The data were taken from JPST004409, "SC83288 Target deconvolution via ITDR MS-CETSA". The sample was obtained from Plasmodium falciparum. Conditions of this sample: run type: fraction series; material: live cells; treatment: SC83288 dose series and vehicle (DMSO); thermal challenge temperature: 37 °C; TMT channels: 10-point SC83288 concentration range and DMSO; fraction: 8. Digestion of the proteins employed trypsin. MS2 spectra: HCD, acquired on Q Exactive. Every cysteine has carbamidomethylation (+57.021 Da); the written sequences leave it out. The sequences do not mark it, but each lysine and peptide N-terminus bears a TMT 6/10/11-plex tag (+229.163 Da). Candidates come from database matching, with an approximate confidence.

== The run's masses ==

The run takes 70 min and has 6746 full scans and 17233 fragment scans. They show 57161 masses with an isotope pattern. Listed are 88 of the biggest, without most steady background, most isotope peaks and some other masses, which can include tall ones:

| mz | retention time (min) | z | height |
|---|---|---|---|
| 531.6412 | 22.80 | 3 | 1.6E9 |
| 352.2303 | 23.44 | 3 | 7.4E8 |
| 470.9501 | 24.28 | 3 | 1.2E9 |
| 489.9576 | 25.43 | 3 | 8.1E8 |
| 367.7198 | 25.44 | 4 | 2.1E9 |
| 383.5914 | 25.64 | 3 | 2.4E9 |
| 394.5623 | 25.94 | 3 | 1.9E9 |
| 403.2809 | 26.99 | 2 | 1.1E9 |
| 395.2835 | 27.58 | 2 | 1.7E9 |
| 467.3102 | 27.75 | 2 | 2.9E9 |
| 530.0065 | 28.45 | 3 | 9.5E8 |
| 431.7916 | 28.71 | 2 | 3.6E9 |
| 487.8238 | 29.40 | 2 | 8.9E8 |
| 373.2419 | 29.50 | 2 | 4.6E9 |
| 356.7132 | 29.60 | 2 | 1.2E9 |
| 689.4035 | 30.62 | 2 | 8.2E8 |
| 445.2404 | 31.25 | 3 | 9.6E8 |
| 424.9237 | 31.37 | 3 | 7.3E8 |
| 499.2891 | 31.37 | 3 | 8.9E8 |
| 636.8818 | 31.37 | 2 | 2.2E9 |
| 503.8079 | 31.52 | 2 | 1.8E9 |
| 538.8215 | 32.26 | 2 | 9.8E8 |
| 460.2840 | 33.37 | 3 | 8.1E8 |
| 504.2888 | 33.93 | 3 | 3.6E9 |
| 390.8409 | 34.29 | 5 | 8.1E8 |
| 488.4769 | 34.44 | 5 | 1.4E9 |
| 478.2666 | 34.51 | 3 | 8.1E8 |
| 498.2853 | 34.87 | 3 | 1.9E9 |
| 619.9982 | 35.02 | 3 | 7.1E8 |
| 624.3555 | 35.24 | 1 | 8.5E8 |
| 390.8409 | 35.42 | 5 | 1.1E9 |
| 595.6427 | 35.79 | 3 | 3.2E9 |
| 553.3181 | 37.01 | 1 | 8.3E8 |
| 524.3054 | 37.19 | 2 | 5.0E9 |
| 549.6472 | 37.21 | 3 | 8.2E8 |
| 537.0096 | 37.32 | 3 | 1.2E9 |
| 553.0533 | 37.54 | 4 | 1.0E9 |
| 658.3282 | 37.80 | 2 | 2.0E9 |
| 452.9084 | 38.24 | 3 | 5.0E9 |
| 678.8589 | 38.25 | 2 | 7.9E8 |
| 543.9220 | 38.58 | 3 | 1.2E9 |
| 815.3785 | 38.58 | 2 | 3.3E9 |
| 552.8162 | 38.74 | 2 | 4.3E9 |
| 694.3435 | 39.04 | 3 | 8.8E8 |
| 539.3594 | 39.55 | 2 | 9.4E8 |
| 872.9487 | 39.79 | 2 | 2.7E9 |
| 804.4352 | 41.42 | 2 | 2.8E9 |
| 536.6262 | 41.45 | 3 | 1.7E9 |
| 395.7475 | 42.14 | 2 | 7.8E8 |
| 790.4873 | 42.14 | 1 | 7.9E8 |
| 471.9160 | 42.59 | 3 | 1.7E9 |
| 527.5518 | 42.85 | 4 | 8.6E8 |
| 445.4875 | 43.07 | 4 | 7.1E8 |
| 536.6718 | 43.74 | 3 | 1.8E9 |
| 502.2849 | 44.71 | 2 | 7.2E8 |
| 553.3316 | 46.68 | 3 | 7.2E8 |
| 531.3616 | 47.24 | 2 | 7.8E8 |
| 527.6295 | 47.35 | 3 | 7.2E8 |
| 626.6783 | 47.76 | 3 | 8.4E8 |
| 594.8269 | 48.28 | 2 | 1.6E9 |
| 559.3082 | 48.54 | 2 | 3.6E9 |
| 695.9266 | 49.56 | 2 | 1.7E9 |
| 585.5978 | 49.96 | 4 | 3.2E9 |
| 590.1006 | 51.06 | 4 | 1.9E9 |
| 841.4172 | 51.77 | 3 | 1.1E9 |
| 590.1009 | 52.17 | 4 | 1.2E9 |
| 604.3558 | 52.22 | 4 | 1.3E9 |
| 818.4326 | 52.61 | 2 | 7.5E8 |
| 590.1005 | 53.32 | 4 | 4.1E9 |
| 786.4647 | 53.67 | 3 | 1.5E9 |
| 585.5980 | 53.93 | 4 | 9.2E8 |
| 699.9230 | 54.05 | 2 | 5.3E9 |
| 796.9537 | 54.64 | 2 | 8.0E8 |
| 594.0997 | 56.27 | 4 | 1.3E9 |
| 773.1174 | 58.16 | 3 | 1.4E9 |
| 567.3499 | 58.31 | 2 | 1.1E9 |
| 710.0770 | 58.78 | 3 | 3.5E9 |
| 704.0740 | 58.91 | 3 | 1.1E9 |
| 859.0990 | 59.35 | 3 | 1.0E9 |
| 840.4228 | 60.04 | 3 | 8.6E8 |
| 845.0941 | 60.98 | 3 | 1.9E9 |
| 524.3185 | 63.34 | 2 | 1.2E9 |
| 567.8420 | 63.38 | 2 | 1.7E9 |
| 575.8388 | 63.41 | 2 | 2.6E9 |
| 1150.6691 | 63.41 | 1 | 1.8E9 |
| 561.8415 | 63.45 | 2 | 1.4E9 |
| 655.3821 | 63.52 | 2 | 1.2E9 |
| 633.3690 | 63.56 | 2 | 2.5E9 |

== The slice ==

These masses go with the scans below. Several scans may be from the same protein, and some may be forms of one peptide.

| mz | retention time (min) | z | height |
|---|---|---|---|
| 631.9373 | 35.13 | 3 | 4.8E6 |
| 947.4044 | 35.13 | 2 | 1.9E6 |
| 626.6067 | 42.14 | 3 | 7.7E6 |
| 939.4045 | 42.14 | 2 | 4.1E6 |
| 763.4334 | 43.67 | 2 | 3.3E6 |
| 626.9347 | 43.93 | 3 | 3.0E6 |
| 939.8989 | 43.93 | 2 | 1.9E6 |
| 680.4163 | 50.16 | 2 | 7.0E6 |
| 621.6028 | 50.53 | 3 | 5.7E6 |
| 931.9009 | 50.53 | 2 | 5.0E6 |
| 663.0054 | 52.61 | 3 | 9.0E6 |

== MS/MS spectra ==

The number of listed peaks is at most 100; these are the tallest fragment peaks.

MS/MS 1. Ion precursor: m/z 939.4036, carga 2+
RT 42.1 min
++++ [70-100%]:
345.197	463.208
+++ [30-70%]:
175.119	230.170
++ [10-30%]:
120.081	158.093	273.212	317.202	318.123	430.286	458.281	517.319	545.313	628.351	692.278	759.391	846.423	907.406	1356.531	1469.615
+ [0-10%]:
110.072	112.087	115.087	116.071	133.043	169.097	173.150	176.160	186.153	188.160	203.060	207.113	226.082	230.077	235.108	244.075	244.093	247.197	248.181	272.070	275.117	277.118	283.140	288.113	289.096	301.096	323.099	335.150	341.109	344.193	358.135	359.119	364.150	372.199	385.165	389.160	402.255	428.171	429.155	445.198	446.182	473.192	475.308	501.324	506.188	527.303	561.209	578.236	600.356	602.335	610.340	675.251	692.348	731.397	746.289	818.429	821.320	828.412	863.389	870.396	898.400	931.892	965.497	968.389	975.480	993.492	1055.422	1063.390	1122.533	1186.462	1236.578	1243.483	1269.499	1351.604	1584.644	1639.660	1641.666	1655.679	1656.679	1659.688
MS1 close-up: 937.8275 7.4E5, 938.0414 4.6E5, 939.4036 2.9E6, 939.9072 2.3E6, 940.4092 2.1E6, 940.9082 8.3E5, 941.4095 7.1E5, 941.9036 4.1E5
Suggested sequence: DISM(+15.99)MSFENDQCR
Match confidence: 0.99
Also possible: nothing close
Annotation:
imm(R-NH3): 112.087
imm(F): 120.081
imm(C(cam)): 133.043
y1-NH3+: 158.093
y1+: 175.119
internal SF-CO: 207.113
internal EN-H2O: 226.082
internal ND: 230.077
intact tag: 230.170
internal SF: 235.108
internal EN: 244.093
internal FE: 277.118
internal QC: 289.096
a1+: 317.202
y2-NH3+: 318.123
y2+: 335.150
internal END-H2O: 341.109
b1+: 345.197
internal NDQ: 358.135
internal END: 359.119
internal SFE: 364.150
a2+: 430.286
y3-H2O+: 445.198
y3-NH3+: 446.182
b2+: 458.281
y3+: 463.208
internal FEND: 506.188
a3+: 517.319
b3-H2O+: 527.303
b3+: 545.313
y4-NH3+: 561.209
y4+: 578.236
b4-CH4SO+: 628.351
y5-NH3+: 675.251
y5+: 692.278
b4+: 692.348
b5-CH4SO+: 759.391
y6+: 821.320
b6-CH4SO+: 846.423
precursor-CH4SO++: 907.406
y7+: 968.389
b7-CH4SO+: 993.492
y8+: 1055.422
b8-CH4SO+: 1122.533
y9+: 1186.462
b9-CH4SO+: 1236.578
y10-CH4SO+: 1269.499
b10-CH4SO+: 1351.604
y11-CH4SO+: 1356.531
y12-CH4SO+: 1469.615

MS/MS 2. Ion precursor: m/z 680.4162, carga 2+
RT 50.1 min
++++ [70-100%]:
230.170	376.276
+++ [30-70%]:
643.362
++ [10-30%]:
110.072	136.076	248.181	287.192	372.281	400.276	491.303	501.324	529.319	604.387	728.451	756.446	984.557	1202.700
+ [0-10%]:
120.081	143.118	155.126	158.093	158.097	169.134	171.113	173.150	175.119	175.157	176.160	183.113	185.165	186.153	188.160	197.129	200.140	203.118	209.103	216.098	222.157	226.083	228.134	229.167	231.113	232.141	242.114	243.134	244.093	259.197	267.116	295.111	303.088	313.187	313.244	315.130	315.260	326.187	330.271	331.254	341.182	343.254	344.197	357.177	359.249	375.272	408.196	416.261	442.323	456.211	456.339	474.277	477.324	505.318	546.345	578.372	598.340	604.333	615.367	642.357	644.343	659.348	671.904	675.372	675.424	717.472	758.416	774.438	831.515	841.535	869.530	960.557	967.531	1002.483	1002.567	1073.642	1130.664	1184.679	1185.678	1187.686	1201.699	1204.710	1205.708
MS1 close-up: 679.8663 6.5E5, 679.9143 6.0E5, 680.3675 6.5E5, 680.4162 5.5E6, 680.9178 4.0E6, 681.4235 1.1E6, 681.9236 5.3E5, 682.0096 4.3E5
Suggested sequence: GLENILDK
Match confidence: 0.99
Also possible: nothing close
Annotation:
internal NI-CO: 200.140
internal EN-CO: 216.098
internal EN-H2O: 226.083
internal NI: 228.134
intact tag: 230.170
internal LE: 243.134
internal EN: 244.093
a1+: 259.197
b1+: 287.192
internal LEN: 357.177
y1-NH3+: 359.249
a2+: 372.281
y1+: 376.276
b2+: 400.276
y5++: 416.261
y2-NH3+: 474.277
y2+: 491.303
a3+: 501.324
b3+: 529.319
y3+: 604.387
a4+: 615.367
b4+: 643.362
precursor-NH3++: 671.904
y4+: 717.472
a5+: 728.451
b5+: 756.446
y5+: 831.515
a6+: 841.535
b6+: 869.530
y6+: 960.557
b7-NH3+: 967.531
b7+: 984.557
y7+: 1073.642

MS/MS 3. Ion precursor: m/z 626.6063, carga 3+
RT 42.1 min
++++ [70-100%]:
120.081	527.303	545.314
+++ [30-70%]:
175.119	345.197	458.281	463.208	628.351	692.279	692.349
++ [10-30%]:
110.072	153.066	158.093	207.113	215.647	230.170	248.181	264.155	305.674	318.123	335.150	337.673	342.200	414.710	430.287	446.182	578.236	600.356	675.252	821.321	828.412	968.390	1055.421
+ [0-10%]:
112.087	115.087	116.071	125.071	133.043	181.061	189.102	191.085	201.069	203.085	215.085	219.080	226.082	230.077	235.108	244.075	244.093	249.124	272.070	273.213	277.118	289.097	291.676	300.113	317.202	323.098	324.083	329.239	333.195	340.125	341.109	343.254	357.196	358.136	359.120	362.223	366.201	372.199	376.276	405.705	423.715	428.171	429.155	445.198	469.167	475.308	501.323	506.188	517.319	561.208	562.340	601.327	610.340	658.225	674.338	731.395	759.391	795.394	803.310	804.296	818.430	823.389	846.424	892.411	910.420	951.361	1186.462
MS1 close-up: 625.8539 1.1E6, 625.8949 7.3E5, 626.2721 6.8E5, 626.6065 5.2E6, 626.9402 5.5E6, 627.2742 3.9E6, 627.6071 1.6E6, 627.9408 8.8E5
Same neutral mass as scan 1, at another charge and at about the same time. Shared peaks include that scan's y2+, y3+, y4+, y5+, y6+, y7+, y8+ and y9+.
Suggested sequence: DISM(+15.99)MSFENDQCR
Match confidence: 0.99
Also possible: nothing close
Annotation:
imm(R-NH3): 112.087
imm(F): 120.081
imm(C(cam)): 133.043
y1-NH3+: 158.093
y1+: 175.119
internal MS-CO: 191.085
internal MS-H2O: 201.069
internal SF-CO: 207.113
internal MS: 219.080
internal EN-H2O: 226.082
internal ND: 230.077
intact tag: 230.170
internal SF: 235.108
internal EN: 244.093
internal FE-CO: 249.124
internal FE: 277.118
internal QC: 289.097
a1+: 317.202
y2-NH3+: 318.123
y2+: 335.150
internal END-H2O: 341.109
b1+: 345.197
internal NDQ: 358.136
internal END: 359.120
a2+: 430.287
y3-H2O+: 445.198
y3-NH3+: 446.182
b2+: 458.281
y3+: 463.208
internal FEND: 506.188
a3+: 517.319
b3-H2O+: 527.303
b3+: 545.314
y4-NH3+: 561.208
y4+: 578.236
b4-CH4SO+: 628.351
b4-H2O+: 674.338
y5-NH3+: 675.252
y5+: 692.279
b4+: 692.349
b5-CH4SO+: 759.391
a5+: 795.394
y6-H2O+: 803.310
y6-NH3+: 804.296
y6+: 821.321
b5+: 823.389
b6-CH4SO+: 846.424
b6-H2O+: 892.411
b6+: 910.420
y7-NH3+: 951.361
y7+: 968.390
y8+: 1055.421
y9+: 1186.462

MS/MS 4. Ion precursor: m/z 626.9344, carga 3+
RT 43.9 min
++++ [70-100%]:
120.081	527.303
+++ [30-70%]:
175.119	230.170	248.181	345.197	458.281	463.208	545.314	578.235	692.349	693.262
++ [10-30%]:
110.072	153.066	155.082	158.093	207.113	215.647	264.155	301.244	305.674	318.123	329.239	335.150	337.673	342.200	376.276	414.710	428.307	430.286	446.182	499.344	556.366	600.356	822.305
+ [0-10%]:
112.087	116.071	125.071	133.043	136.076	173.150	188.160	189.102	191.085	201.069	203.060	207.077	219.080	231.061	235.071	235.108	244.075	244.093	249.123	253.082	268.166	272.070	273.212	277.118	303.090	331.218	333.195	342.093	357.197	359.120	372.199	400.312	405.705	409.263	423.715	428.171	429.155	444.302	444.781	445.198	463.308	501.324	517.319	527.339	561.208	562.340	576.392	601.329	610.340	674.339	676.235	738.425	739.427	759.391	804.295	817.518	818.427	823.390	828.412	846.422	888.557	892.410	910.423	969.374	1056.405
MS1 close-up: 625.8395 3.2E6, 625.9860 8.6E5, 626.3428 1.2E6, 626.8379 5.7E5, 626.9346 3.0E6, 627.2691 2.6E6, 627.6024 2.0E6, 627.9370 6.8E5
Against scan 3, the neutral mass is about 0.98 Da heavier. The peaks in common include scan 3's b3+, b4+, b5+, b6+, y1+, y2+, y3+ and y4+. Moved by the same mass: that scan's y5+ to 693.262, y6+ to 822.305, y7+ to 969.374, y8+ to 1056.405.
Suggested sequence: DISM(+15.99)MSFEN(+0.98)DQCR
Match confidence: 0.99
Also possible: nothing close
Annotation:
imm(R-NH3): 112.087
imm(F): 120.081
imm(C(cam)): 133.043
y1-NH3+: 158.093
y1+: 175.119
internal MS-CO: 191.085
internal MS-H2O: 201.069
internal SF-CO: 207.113
internal MS: 219.080
intact tag: 230.170
internal N(+0.98)D: 231.061
internal SF: 235.108
internal DQ: 244.093
internal FE-CO: 249.123
internal FE: 277.118
y2-NH3+: 318.123
y2+: 335.150
b1+: 345.197
internal N(+0.98)DQ: 359.120
a2+: 430.286
y3-H2O+: 445.198
y3-NH3+: 446.182
b2+: 458.281
y3+: 463.208
a3+: 517.319
b3-H2O+: 527.303
b3+: 545.314
y4-NH3+: 561.208
y4+: 578.235
b4-H2O+: 674.339
y5-NH3+: 676.235
b4+: 692.349
y5+: 693.262
b5-CH4SO+: 759.391
y6-H2O+: 804.295
y6+: 822.305
b5+: 823.390
b6-CH4SO+: 846.422
b6-H2O+: 892.410
b6+: 910.423
y7+: 969.374
y8+: 1056.405

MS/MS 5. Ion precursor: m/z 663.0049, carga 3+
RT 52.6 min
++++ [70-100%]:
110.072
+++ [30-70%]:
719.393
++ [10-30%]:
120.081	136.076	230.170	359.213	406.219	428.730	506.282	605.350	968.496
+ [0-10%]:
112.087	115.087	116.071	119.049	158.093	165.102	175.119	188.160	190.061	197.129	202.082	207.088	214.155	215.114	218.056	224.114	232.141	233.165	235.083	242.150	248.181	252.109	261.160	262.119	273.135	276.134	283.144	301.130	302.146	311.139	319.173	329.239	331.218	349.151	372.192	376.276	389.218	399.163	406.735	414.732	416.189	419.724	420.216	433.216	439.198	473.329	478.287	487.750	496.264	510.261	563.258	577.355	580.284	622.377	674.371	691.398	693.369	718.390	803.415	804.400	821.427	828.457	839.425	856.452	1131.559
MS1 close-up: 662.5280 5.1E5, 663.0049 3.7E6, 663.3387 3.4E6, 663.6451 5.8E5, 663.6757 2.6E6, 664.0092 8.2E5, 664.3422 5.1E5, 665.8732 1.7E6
Suggested sequence: EFVNHYFQLFNSGR
Match confidence: 0.99
Also possible: nothing close
Annotation:
imm(H): 110.072
imm(R-NH3): 112.087
imm(F): 120.081
imm(Y): 136.076
y1-NH3+: 158.093
y1+: 175.119
internal NS: 202.082
internal QL-CO: 214.155
y2-NH3+: 215.114
internal NH-CO: 224.114
intact tag: 230.170
y2+: 232.141
internal LF-CO: 233.165
internal QL: 242.150
internal NH: 252.109
internal LF: 261.160
internal FN: 262.119
internal HY-CO: 273.135
internal FQ: 276.134
internal YF-CO: 283.144
internal HY: 301.130
y3-NH3+: 302.146
internal YF: 311.139
y3+: 319.173
a1+: 331.218
internal FNS: 349.151
b1+: 359.213
internal FQL: 389.218
y4-NH3+: 416.189
b5-H2O++: 419.724
b5-NH3++: 420.216
b5++: 428.730
y4+: 433.216
internal YFQ: 439.198
a2+: 478.287
b2+: 506.282
b6++: 510.261
y5-NH3+: 563.258
a3+: 577.355
y5+: 580.284
b3+: 605.350
a4+: 691.398
y6+: 693.369
b4+: 719.393
y7-H2O+: 803.415
y7-NH3+: 804.400
y7+: 821.427
a5+: 828.457
b5-NH3+: 839.425
b5+: 856.452
y8+: 968.496
y9+: 1131.559

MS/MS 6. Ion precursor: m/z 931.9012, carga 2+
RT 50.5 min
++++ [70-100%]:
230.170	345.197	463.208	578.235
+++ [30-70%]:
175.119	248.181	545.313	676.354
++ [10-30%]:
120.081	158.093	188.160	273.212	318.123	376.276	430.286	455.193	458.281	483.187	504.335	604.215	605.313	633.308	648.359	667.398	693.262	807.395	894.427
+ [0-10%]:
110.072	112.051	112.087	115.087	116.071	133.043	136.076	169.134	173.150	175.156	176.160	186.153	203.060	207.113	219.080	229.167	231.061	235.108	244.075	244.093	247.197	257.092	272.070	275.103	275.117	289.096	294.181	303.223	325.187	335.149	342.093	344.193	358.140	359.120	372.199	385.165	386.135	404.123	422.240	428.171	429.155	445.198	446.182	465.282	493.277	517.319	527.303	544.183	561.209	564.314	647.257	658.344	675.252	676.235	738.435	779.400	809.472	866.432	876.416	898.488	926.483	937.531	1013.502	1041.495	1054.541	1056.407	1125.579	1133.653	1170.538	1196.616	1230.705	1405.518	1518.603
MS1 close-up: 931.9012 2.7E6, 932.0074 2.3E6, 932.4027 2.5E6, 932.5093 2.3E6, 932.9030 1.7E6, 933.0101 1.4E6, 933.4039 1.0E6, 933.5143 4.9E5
Compared with scan 4, this peptide measures about 15.99 Da lighter. Recurring here: scan 4's b2+, b3+, y1+, y2+, y3+, y4+, y5+ and y8+. Moved by the same mass: that scan's b4+ to 676.354, b5+ to 807.395, b6+ to 894.427.
Suggested sequence: DISMMSFEN(+0.98)DQCR
Match confidence: 0.99
Also possible: nothing close
Annotation:
imm(R-NH3): 112.087
imm(F): 120.081
imm(C(cam)): 133.043
y1-NH3+: 158.093
y1+: 175.119
internal SF-CO: 207.113
internal SM: 219.080
intact tag: 230.170
internal N(+0.98)D: 231.061
internal SF: 235.108
internal DQ: 244.093
internal QC: 289.096
y2-NH3+: 318.123
y2+: 335.149
b1+: 345.197
internal N(+0.98)DQ: 359.120
internal DQC: 404.123
a2+: 430.286
y3-H2O+: 445.198
y3-NH3+: 446.182
b2+: 458.281
y3+: 463.208
a3+: 517.319
b3-H2O+: 527.303
b3+: 545.313
y4-NH3+: 561.209
y4+: 578.235
a4+: 648.359
b4-H2O+: 658.344
y5-H2O+: 675.252
y5-NH3+: 676.235
b4+: 676.354
y5+: 693.262
a5+: 779.400
b5+: 807.395
a6+: 866.432
b6-H2O+: 876.416
b6+: 894.427
a7+: 1013.502
b7+: 1041.495
y8+: 1056.407
b8+: 1170.538
y11+: 1405.518
y12+: 1518.603

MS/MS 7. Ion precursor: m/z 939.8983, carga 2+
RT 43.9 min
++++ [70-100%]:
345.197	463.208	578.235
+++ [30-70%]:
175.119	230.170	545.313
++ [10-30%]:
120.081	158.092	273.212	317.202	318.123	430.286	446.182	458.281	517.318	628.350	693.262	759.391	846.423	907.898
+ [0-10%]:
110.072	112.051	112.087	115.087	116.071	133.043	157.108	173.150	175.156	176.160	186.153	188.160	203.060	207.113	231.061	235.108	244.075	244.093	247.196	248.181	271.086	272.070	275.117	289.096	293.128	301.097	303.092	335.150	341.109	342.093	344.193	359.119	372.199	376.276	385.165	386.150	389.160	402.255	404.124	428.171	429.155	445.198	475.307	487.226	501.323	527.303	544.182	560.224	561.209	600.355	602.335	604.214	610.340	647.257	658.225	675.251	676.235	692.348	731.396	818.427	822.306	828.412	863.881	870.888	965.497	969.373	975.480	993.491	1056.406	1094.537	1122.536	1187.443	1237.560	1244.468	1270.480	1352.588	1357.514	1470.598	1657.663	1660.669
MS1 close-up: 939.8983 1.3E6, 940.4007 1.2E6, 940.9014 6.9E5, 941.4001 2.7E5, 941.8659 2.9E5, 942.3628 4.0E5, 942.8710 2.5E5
Same neutral mass as scan 4, in a different charge state and at about the same time. The peaks in common include that scan's y1+, y2+, y3+, y4+, y5+, y6+, y7+ and y8+.
Suggested sequence: DISM(+15.99)MSFEN(+0.98)DQCR
Match confidence: 0.99
Also possible: nothing close
Annotation:
imm(R-NH3): 112.087
imm(F): 120.081
imm(C(cam)): 133.043
y1-H2O+: 157.108
y1-NH3+: 158.092
y1+: 175.119
internal SF-CO: 207.113
intact tag: 230.170
internal N(+0.98)D: 231.061
internal SF: 235.108
internal DQ: 244.093
internal QC: 289.096
a1+: 317.202
y2-NH3+: 318.123
y2+: 335.150
b1+: 345.197
internal N(+0.98)DQ: 359.119
internal DQC: 404.124
a2+: 430.286
y3-H2O+: 445.198
y3-NH3+: 446.182
b2+: 458.281
y3+: 463.208
a3+: 517.318
b3-H2O+: 527.303
b3+: 545.313
y4-H2O+: 560.224
y4-NH3+: 561.209
y4+: 578.235
b4-CH4SO+: 628.350
y5-H2O+: 675.251
y5-NH3+: 676.235
b4+: 692.348
y5+: 693.262
b5-CH4SO+: 759.391
y6+: 822.306
b6-CH4SO+: 846.423
precursor-CH4SO++: 907.898
y7+: 969.373
b7-CH4SO+: 993.491
y8+: 1056.406
b8-CH4SO+: 1122.536
y9+: 1187.443
b9-CH4SO+: 1237.560
y10-CH4SO+: 1270.480
b10-CH4SO+: 1352.588
y11-CH4SO+: 1357.514
y12-CH4SO+: 1470.598

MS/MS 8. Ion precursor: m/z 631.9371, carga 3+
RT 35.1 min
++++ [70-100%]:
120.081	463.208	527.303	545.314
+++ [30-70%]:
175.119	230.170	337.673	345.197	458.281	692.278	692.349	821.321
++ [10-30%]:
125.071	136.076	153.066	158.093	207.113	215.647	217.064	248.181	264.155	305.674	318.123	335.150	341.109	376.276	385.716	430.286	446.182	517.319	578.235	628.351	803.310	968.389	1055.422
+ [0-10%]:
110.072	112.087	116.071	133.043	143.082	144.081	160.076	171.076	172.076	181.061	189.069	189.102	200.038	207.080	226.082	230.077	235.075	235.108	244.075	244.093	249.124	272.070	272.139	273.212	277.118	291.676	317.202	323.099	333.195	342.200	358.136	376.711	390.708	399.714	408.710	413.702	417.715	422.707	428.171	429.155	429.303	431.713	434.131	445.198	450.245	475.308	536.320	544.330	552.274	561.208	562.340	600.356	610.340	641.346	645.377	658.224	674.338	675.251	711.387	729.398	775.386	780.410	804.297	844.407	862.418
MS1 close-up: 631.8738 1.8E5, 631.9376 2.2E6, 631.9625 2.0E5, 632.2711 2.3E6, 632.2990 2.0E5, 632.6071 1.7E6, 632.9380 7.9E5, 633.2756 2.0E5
Relative to scan 3, this peptide measures about 15.99 Da heavier. Shared peaks include scan 3's y1+, y2+, y3+, y4+, y5+, y6+, y7+ and y8+.
Suggested sequence: DISM(+15.99)M(+15.99)SFENDQCR
Match confidence: 0.99
Also possible: nothing close
Annotation:
imm(R-NH3): 112.087
imm(F): 120.081
imm(C(cam)): 133.043
y1-NH3+: 158.093
y1+: 175.119
internal SM(+15.99)-CO: 207.080
internal SF-CO: 207.113
internal SM(+15.99)-H2O: 217.064
internal EN-H2O: 226.082
internal ND: 230.077
intact tag: 230.170
internal SM(+15.99): 235.075
internal SF: 235.108
internal EN: 244.093
internal FE-CO: 249.124
internal FE: 277.118
a1+: 317.202
y2-NH3+: 318.123
y2+: 335.150
b1+: 345.197
internal NDQ: 358.136
a2+: 430.286
y3-H2O+: 445.198
y3-NH3+: 446.182
b2+: 458.281
y3+: 463.208
a3+: 517.319
b3-H2O+: 527.303
b3+: 545.314
y4-NH3+: 561.208
y4+: 578.235
b4-CH4SO+: 628.351
b4-H2O+: 674.338
y10++: 675.251
y5+: 692.278
b4+: 692.349
b5-CH4SO+: 775.386
y6-H2O+: 803.310
y6-NH3+: 804.297
y6+: 821.321
b6-CH4SO+: 862.418
y7+: 968.389
y8+: 1055.422

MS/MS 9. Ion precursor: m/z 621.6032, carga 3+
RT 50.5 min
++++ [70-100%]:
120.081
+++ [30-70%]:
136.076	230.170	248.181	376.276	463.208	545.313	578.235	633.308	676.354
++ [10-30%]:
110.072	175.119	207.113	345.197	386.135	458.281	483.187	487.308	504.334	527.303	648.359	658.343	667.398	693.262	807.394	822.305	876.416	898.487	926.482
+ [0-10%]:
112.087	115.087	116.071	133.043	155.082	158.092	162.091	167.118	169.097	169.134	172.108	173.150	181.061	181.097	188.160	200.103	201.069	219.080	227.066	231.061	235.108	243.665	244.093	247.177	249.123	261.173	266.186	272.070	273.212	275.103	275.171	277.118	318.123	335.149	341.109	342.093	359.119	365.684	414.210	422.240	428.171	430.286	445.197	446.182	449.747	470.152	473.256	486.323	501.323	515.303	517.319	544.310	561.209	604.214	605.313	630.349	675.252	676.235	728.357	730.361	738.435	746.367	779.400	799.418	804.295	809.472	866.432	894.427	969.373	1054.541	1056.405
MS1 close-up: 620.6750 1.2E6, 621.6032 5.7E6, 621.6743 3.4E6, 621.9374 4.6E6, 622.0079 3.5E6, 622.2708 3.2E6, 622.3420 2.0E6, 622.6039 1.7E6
The same neutral mass as scan 6, in a different charge state and at about the same time. Recurring here: that scan's b5+, b6+, y1+, y2+, y3+, y4+, y5+ and y8+.
Suggested sequence: DISMMSFEN(+0.98)DQCR
Match confidence: 0.99
Also possible: nothing close
Annotation:
imm(R-NH3): 112.087
imm(F): 120.081
imm(C(cam)): 133.043
y1-NH3+: 158.092
y1+: 175.119
internal SM-H2O: 201.069
internal SF-CO: 207.113
internal SM: 219.080
intact tag: 230.170
internal N(+0.98)D: 231.061
internal SF: 235.108
internal DQ: 244.093
internal FE-CO: 249.123
internal FE: 277.118
y2-NH3+: 318.123
y2+: 335.149
b1+: 345.197
internal N(+0.98)DQ: 359.119
a2+: 430.286
y3-H2O+: 445.197
y3-NH3+: 446.182
b2+: 458.281
y3+: 463.208
a3+: 517.319
b3-H2O+: 527.303
b3+: 545.313
y4-NH3+: 561.209
y4+: 578.235
a4+: 648.359
b4-H2O+: 658.343
y5-H2O+: 675.252
y5-NH3+: 676.235
b4+: 676.354
y5+: 693.262
a5+: 779.400
y6-H2O+: 804.295
b5+: 807.394
y6+: 822.305
a6+: 866.432
b6-H2O+: 876.416
b6+: 894.427
y7+: 969.373
y8+: 1056.405

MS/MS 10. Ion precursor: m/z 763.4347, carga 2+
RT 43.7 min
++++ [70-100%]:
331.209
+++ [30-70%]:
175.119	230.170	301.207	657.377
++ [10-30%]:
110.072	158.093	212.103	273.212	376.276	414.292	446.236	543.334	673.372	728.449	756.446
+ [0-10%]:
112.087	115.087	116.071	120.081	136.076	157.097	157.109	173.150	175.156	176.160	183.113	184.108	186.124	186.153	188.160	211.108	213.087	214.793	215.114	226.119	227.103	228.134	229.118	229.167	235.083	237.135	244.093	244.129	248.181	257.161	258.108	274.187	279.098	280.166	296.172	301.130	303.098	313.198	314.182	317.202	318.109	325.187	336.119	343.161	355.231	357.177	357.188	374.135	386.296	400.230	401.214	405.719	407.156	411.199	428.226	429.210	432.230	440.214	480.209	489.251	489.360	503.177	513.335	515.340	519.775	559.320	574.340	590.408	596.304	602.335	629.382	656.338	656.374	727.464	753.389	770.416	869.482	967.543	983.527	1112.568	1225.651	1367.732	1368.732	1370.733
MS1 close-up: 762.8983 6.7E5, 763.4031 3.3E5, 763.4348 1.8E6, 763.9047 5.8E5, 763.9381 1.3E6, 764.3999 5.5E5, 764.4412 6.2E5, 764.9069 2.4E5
Suggested sequence: AIENVPNLN(+0.98)GVR
Match confidence: 0.99
Also possible: nothing close
Annotation:
imm(R-NH3): 112.087
internal GV: 157.097
y1-H2O+: 157.109
y1-NH3+: 158.093
y1+: 175.119
internal PN-CO: 184.108
internal PN: 212.103
internal NL: 228.134
internal LN(+0.98): 229.118
intact tag: 230.170
internal EN: 244.093
y2-NH3+: 257.161
a1+: 273.212
y2+: 274.187
b1+: 301.207
y3-H2O+: 313.198
y3-NH3+: 314.182
internal PNL: 325.187
y3+: 331.209
internal ENV: 343.161
internal IEN: 357.177
a2+: 386.296
b2+: 414.292
y4-H2O+: 428.226
y4-NH3+: 429.210
internal ENVP: 440.214
y4+: 446.236
a3+: 515.340
b3+: 543.334
y5+: 559.320
internal PNLN(+0.98)GV: 596.304
a4+: 629.382
y6-NH3+: 656.338
b4+: 657.377
a5+: 728.449
y7-NH3+: 753.389
b5+: 756.446
y7+: 770.416
y8+: 869.482
b7+: 967.543
y9+: 983.527
y10+: 1112.568
y11+: 1225.651

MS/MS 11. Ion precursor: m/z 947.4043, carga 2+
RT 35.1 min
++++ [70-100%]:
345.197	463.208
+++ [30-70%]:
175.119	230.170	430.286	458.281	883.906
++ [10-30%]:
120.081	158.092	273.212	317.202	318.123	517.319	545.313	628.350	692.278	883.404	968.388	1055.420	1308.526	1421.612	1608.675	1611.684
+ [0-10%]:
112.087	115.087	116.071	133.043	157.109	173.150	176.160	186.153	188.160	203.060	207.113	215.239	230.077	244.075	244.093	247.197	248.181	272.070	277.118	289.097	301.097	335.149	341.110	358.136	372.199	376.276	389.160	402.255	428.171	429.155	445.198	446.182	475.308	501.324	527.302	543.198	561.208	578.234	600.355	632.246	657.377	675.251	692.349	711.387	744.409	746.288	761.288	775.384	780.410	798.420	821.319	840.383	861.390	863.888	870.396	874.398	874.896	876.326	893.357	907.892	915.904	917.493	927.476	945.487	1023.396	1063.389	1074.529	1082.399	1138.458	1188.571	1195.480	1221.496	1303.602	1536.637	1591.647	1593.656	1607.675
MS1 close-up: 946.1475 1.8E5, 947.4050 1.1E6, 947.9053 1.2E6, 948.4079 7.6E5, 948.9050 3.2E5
The same neutral mass as scan 8, in a different charge state and at about the same time. Shared peaks include scan 8's y2+, y3+, y4+, y5+, y6+, y7+, y8+ and y10++.
Suggested sequence: DISM(+15.99)M(+15.99)SFENDQCR
Match confidence: 0.99
Also possible: nothing close
Annotation:
imm(R-NH3): 112.087
imm(F): 120.081
imm(C(cam)): 133.043
y1-H2O+: 157.109
y1-NH3+: 158.092
y1+: 175.119
internal ND: 230.077
intact tag: 230.170
internal EN: 244.093
internal FE: 277.118
internal QC: 289.097
a1+: 317.202
y2-NH3+: 318.123
y2+: 335.149
b1+: 345.197
internal NDQ: 358.136
a2+: 430.286
y3-H2O+: 445.198
y3-NH3+: 446.182
b2+: 458.281
y3+: 463.208
a3+: 517.319
b3-H2O+: 527.302
b3+: 545.313
y4-NH3+: 561.208
y4+: 578.234
b4-CH4SO+: 628.350
y10++: 675.251
y5+: 692.278
b4+: 692.349
b5-CH4SO+: 775.384
y6+: 821.319
y7+: 968.388
y8+: 1055.420
y9-CH4SO+: 1138.458

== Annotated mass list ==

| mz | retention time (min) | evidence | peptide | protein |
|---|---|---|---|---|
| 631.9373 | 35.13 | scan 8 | DISM(+15.99)M(+15.99)SFENDQCR | Nuclear transport factor 2 (Q8ILX1) |
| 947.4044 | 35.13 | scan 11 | DISM(+15.99)M(+15.99)SFENDQCR | Nuclear transport factor 2 (Q8ILX1) |
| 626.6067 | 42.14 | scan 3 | DISM(+15.99)MSFENDQCR | Nuclear transport factor 2 (Q8ILX1) |
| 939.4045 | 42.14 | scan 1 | DISM(+15.99)MSFENDQCR | Nuclear transport factor 2 (Q8ILX1) |
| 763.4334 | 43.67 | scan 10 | AIENVPNLN(+0.98)GVR | Armadillo repeat protein (Q8IKR2) |
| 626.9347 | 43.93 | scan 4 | DISM(+15.99)MSFEN(+0.98)DQCR | Nuclear transport factor 2 (Q8ILX1) |
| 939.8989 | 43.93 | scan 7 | DISM(+15.99)MSFEN(+0.98)DQCR | Nuclear transport factor 2 (Q8ILX1) |
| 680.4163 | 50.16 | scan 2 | GLENILDK | Armadillo repeat protein (Q8IKR2) |
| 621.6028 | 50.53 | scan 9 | DISMMSFEN(+0.98)DQCR | Nuclear transport factor 2 (Q8ILX1) |
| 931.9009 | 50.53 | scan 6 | DISMMSFEN(+0.98)DQCR | Nuclear transport factor 2 (Q8ILX1) |
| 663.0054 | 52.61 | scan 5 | EFVNHYFQLFNSGR | Nuclear transport factor 2 (Q8ILX1) |

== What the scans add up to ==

- Scans 1, 3, 4, 5, 6, 7, 8, 9 and 11: 2 peptides of Nuclear transport factor 2 (PF3D7_1412300, Q8ILX1). These scans cover residues 14-27 and 36-48 of its 125 residues.
- Scans 2 and 10: 2 peptides of Armadillo repeat protein (PF3D7_1456700, Q8IKR2). These scans cover residues 360-371 and 616-623 of its 684 residues.